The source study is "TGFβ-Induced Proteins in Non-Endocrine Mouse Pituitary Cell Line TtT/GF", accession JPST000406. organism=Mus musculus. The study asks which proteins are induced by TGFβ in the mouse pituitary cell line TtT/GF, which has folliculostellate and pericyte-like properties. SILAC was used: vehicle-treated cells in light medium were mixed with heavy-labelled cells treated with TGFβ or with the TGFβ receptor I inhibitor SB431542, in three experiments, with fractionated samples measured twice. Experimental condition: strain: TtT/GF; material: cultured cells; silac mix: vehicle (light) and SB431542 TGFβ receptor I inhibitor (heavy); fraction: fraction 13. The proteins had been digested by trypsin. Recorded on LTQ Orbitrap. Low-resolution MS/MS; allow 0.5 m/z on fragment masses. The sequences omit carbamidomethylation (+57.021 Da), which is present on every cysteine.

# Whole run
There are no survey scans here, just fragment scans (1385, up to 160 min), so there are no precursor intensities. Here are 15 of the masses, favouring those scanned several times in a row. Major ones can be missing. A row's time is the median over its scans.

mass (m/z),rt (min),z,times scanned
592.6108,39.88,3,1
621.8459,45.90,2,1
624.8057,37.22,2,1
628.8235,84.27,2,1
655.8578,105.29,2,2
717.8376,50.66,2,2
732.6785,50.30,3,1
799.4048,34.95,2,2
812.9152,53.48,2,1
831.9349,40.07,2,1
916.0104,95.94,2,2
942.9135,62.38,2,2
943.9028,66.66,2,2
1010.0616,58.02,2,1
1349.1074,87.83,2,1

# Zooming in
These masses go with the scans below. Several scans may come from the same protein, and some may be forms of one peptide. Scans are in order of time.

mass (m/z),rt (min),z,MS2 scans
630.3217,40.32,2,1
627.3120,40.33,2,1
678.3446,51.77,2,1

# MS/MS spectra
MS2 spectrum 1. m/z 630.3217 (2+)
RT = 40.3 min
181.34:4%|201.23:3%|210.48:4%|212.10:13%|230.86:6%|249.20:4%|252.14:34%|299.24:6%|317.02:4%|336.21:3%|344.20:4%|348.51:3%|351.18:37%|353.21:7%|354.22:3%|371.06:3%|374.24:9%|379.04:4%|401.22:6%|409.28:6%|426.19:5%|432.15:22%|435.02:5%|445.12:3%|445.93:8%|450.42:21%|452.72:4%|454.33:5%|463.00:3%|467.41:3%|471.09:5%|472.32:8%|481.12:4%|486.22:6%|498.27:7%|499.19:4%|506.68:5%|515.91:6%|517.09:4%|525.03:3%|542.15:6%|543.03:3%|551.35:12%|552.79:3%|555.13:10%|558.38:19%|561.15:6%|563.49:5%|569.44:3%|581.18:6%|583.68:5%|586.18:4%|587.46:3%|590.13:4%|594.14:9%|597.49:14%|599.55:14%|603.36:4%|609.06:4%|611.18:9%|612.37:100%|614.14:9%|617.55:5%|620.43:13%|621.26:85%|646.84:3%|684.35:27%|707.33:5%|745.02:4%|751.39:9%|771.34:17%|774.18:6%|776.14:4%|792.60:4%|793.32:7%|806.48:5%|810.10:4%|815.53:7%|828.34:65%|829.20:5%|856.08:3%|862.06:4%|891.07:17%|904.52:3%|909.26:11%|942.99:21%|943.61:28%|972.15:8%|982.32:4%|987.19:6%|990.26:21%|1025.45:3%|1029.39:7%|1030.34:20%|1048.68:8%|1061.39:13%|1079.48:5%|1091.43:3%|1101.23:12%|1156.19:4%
Candidates:
* ASASDGSSFVVAR(+6) (confidence 99%)
Source protein: Golgi-associated plant pathogenesis-related protein 1 (Glipr2, Q9CYL5)
Fragment assignments: y2 252.14, y3 351.18, y4 450.42, y5 597.49, y6 684.35, y7 771.34, y8 828.34, y9 943.61, y10 1030.34, y11^2 551.35, b4 317.02, b5 432.15, b10 909.26, b12 1079.48, b3-H2O 212.10, b6-H2O 471.09, b11-H2O 990.26, b12-H2O 1061.39, parent-H2O^2 621.26, y8 13C 829.20

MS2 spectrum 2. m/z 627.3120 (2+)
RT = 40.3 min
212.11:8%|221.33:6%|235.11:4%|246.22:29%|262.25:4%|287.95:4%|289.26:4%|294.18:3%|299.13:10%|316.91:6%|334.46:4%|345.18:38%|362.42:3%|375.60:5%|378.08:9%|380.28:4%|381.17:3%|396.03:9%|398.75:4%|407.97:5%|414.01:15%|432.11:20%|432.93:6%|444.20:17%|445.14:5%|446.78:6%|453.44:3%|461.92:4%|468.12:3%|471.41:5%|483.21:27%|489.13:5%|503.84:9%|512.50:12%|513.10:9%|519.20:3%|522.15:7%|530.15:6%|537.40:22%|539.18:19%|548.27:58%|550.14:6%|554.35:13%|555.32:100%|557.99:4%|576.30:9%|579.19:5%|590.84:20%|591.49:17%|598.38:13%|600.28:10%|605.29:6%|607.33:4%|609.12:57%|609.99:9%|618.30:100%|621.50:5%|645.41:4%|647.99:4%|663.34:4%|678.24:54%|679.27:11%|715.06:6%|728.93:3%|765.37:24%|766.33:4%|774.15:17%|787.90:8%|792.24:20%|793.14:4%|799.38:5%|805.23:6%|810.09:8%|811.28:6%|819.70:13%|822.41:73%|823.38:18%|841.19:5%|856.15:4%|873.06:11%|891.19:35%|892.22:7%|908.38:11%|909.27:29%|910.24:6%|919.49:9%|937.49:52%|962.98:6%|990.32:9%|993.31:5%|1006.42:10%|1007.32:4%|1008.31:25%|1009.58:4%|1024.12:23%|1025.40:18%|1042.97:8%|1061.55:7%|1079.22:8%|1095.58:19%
Relative to scan 1, this peptide measures about 6.02 Da lighter. The peaks in common include scan 1's b5 and b10. Shifted by that mass: that scan's y2 to 246.22, y3 to 345.18, y4 to 444.20, y5 to 591.49, y6 to 678.24.
Candidates:
* ASASDGSSFVVAR (confidence 99%)
Source protein: Golgi-associated plant pathogenesis-related protein 1 (Glipr2, Q9CYL5)
Fragment assignments: y2 246.22, y3 345.18, y4 444.20, y5 591.49, y6 678.24, y7 765.37, y8 822.41, y9 937.49, y11 1095.58, y11^2 548.27, b5 432.11, b6 489.13, b7 576.30, b8 663.34, b10 909.27, b11 1008.31, y9-H2O 919.49, y10-H2O 1006.42, b3-H2O 212.11, b4-H2O 299.13, b5-H2O 414.01, b9-H2O 792.24, b10-H2O 891.19, b11-H2O 990.32, b12-H2O 1061.55, parent-H2O^2 618.30, b5 13C 432.93, y4 13C 445.14, y6 13C 679.27, y7 13C 766.33, b9-H2O 13C 793.14, y8 13C 823.38, b10-H2O 13C 892.22, b10 13C 910.24, y10-H2O 13C 1007.32

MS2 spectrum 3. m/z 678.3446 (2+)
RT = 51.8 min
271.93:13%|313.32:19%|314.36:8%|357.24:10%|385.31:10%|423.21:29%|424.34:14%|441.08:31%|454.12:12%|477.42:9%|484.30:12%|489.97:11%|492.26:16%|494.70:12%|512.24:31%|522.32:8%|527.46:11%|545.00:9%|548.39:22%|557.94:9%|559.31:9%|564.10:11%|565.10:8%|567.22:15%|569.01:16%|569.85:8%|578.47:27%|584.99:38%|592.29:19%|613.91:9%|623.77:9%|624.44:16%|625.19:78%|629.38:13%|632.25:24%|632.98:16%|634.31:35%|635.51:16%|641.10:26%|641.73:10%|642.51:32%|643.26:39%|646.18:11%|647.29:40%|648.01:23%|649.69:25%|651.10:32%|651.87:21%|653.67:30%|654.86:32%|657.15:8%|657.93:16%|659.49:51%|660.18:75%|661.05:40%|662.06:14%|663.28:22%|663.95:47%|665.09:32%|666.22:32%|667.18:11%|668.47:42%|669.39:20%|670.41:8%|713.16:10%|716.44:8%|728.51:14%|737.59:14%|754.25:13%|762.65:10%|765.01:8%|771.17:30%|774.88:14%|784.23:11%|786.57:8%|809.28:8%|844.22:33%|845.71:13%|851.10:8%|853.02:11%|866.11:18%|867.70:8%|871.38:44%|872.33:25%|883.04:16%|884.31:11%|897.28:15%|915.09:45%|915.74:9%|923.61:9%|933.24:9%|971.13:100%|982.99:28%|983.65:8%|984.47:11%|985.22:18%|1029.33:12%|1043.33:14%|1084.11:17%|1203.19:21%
Candidates:
* AEAISLQMAQCK(+6) (confidence 99%)
Source protein: TBC1 domain family member 15 (Tbc1d15, Q9CXF4)
Fragment assignments: y3 441.08, y4 512.24, y5 643.26, y6 771.17, y7 884.31, y8 971.13, y11^2 642.51, b3 271.93, b6 584.99, b7 713.16, b8 844.22, b9 915.09, b10 1043.33, y5-H2O 625.19, b5-H2O 454.12, b6-H2O 567.22, b9-H2O 897.28

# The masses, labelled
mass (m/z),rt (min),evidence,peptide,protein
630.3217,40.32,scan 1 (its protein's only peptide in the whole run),ASASDGSSFVVAR(+6),Glipr2 (rests on one peptide)
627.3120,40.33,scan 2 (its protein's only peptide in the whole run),ASASDGSSFVVAR,Glipr2 (rests on one peptide)
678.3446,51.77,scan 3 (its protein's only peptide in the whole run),AEAISLQMAQCK(+6),Tbc1d15 (rests on one peptide)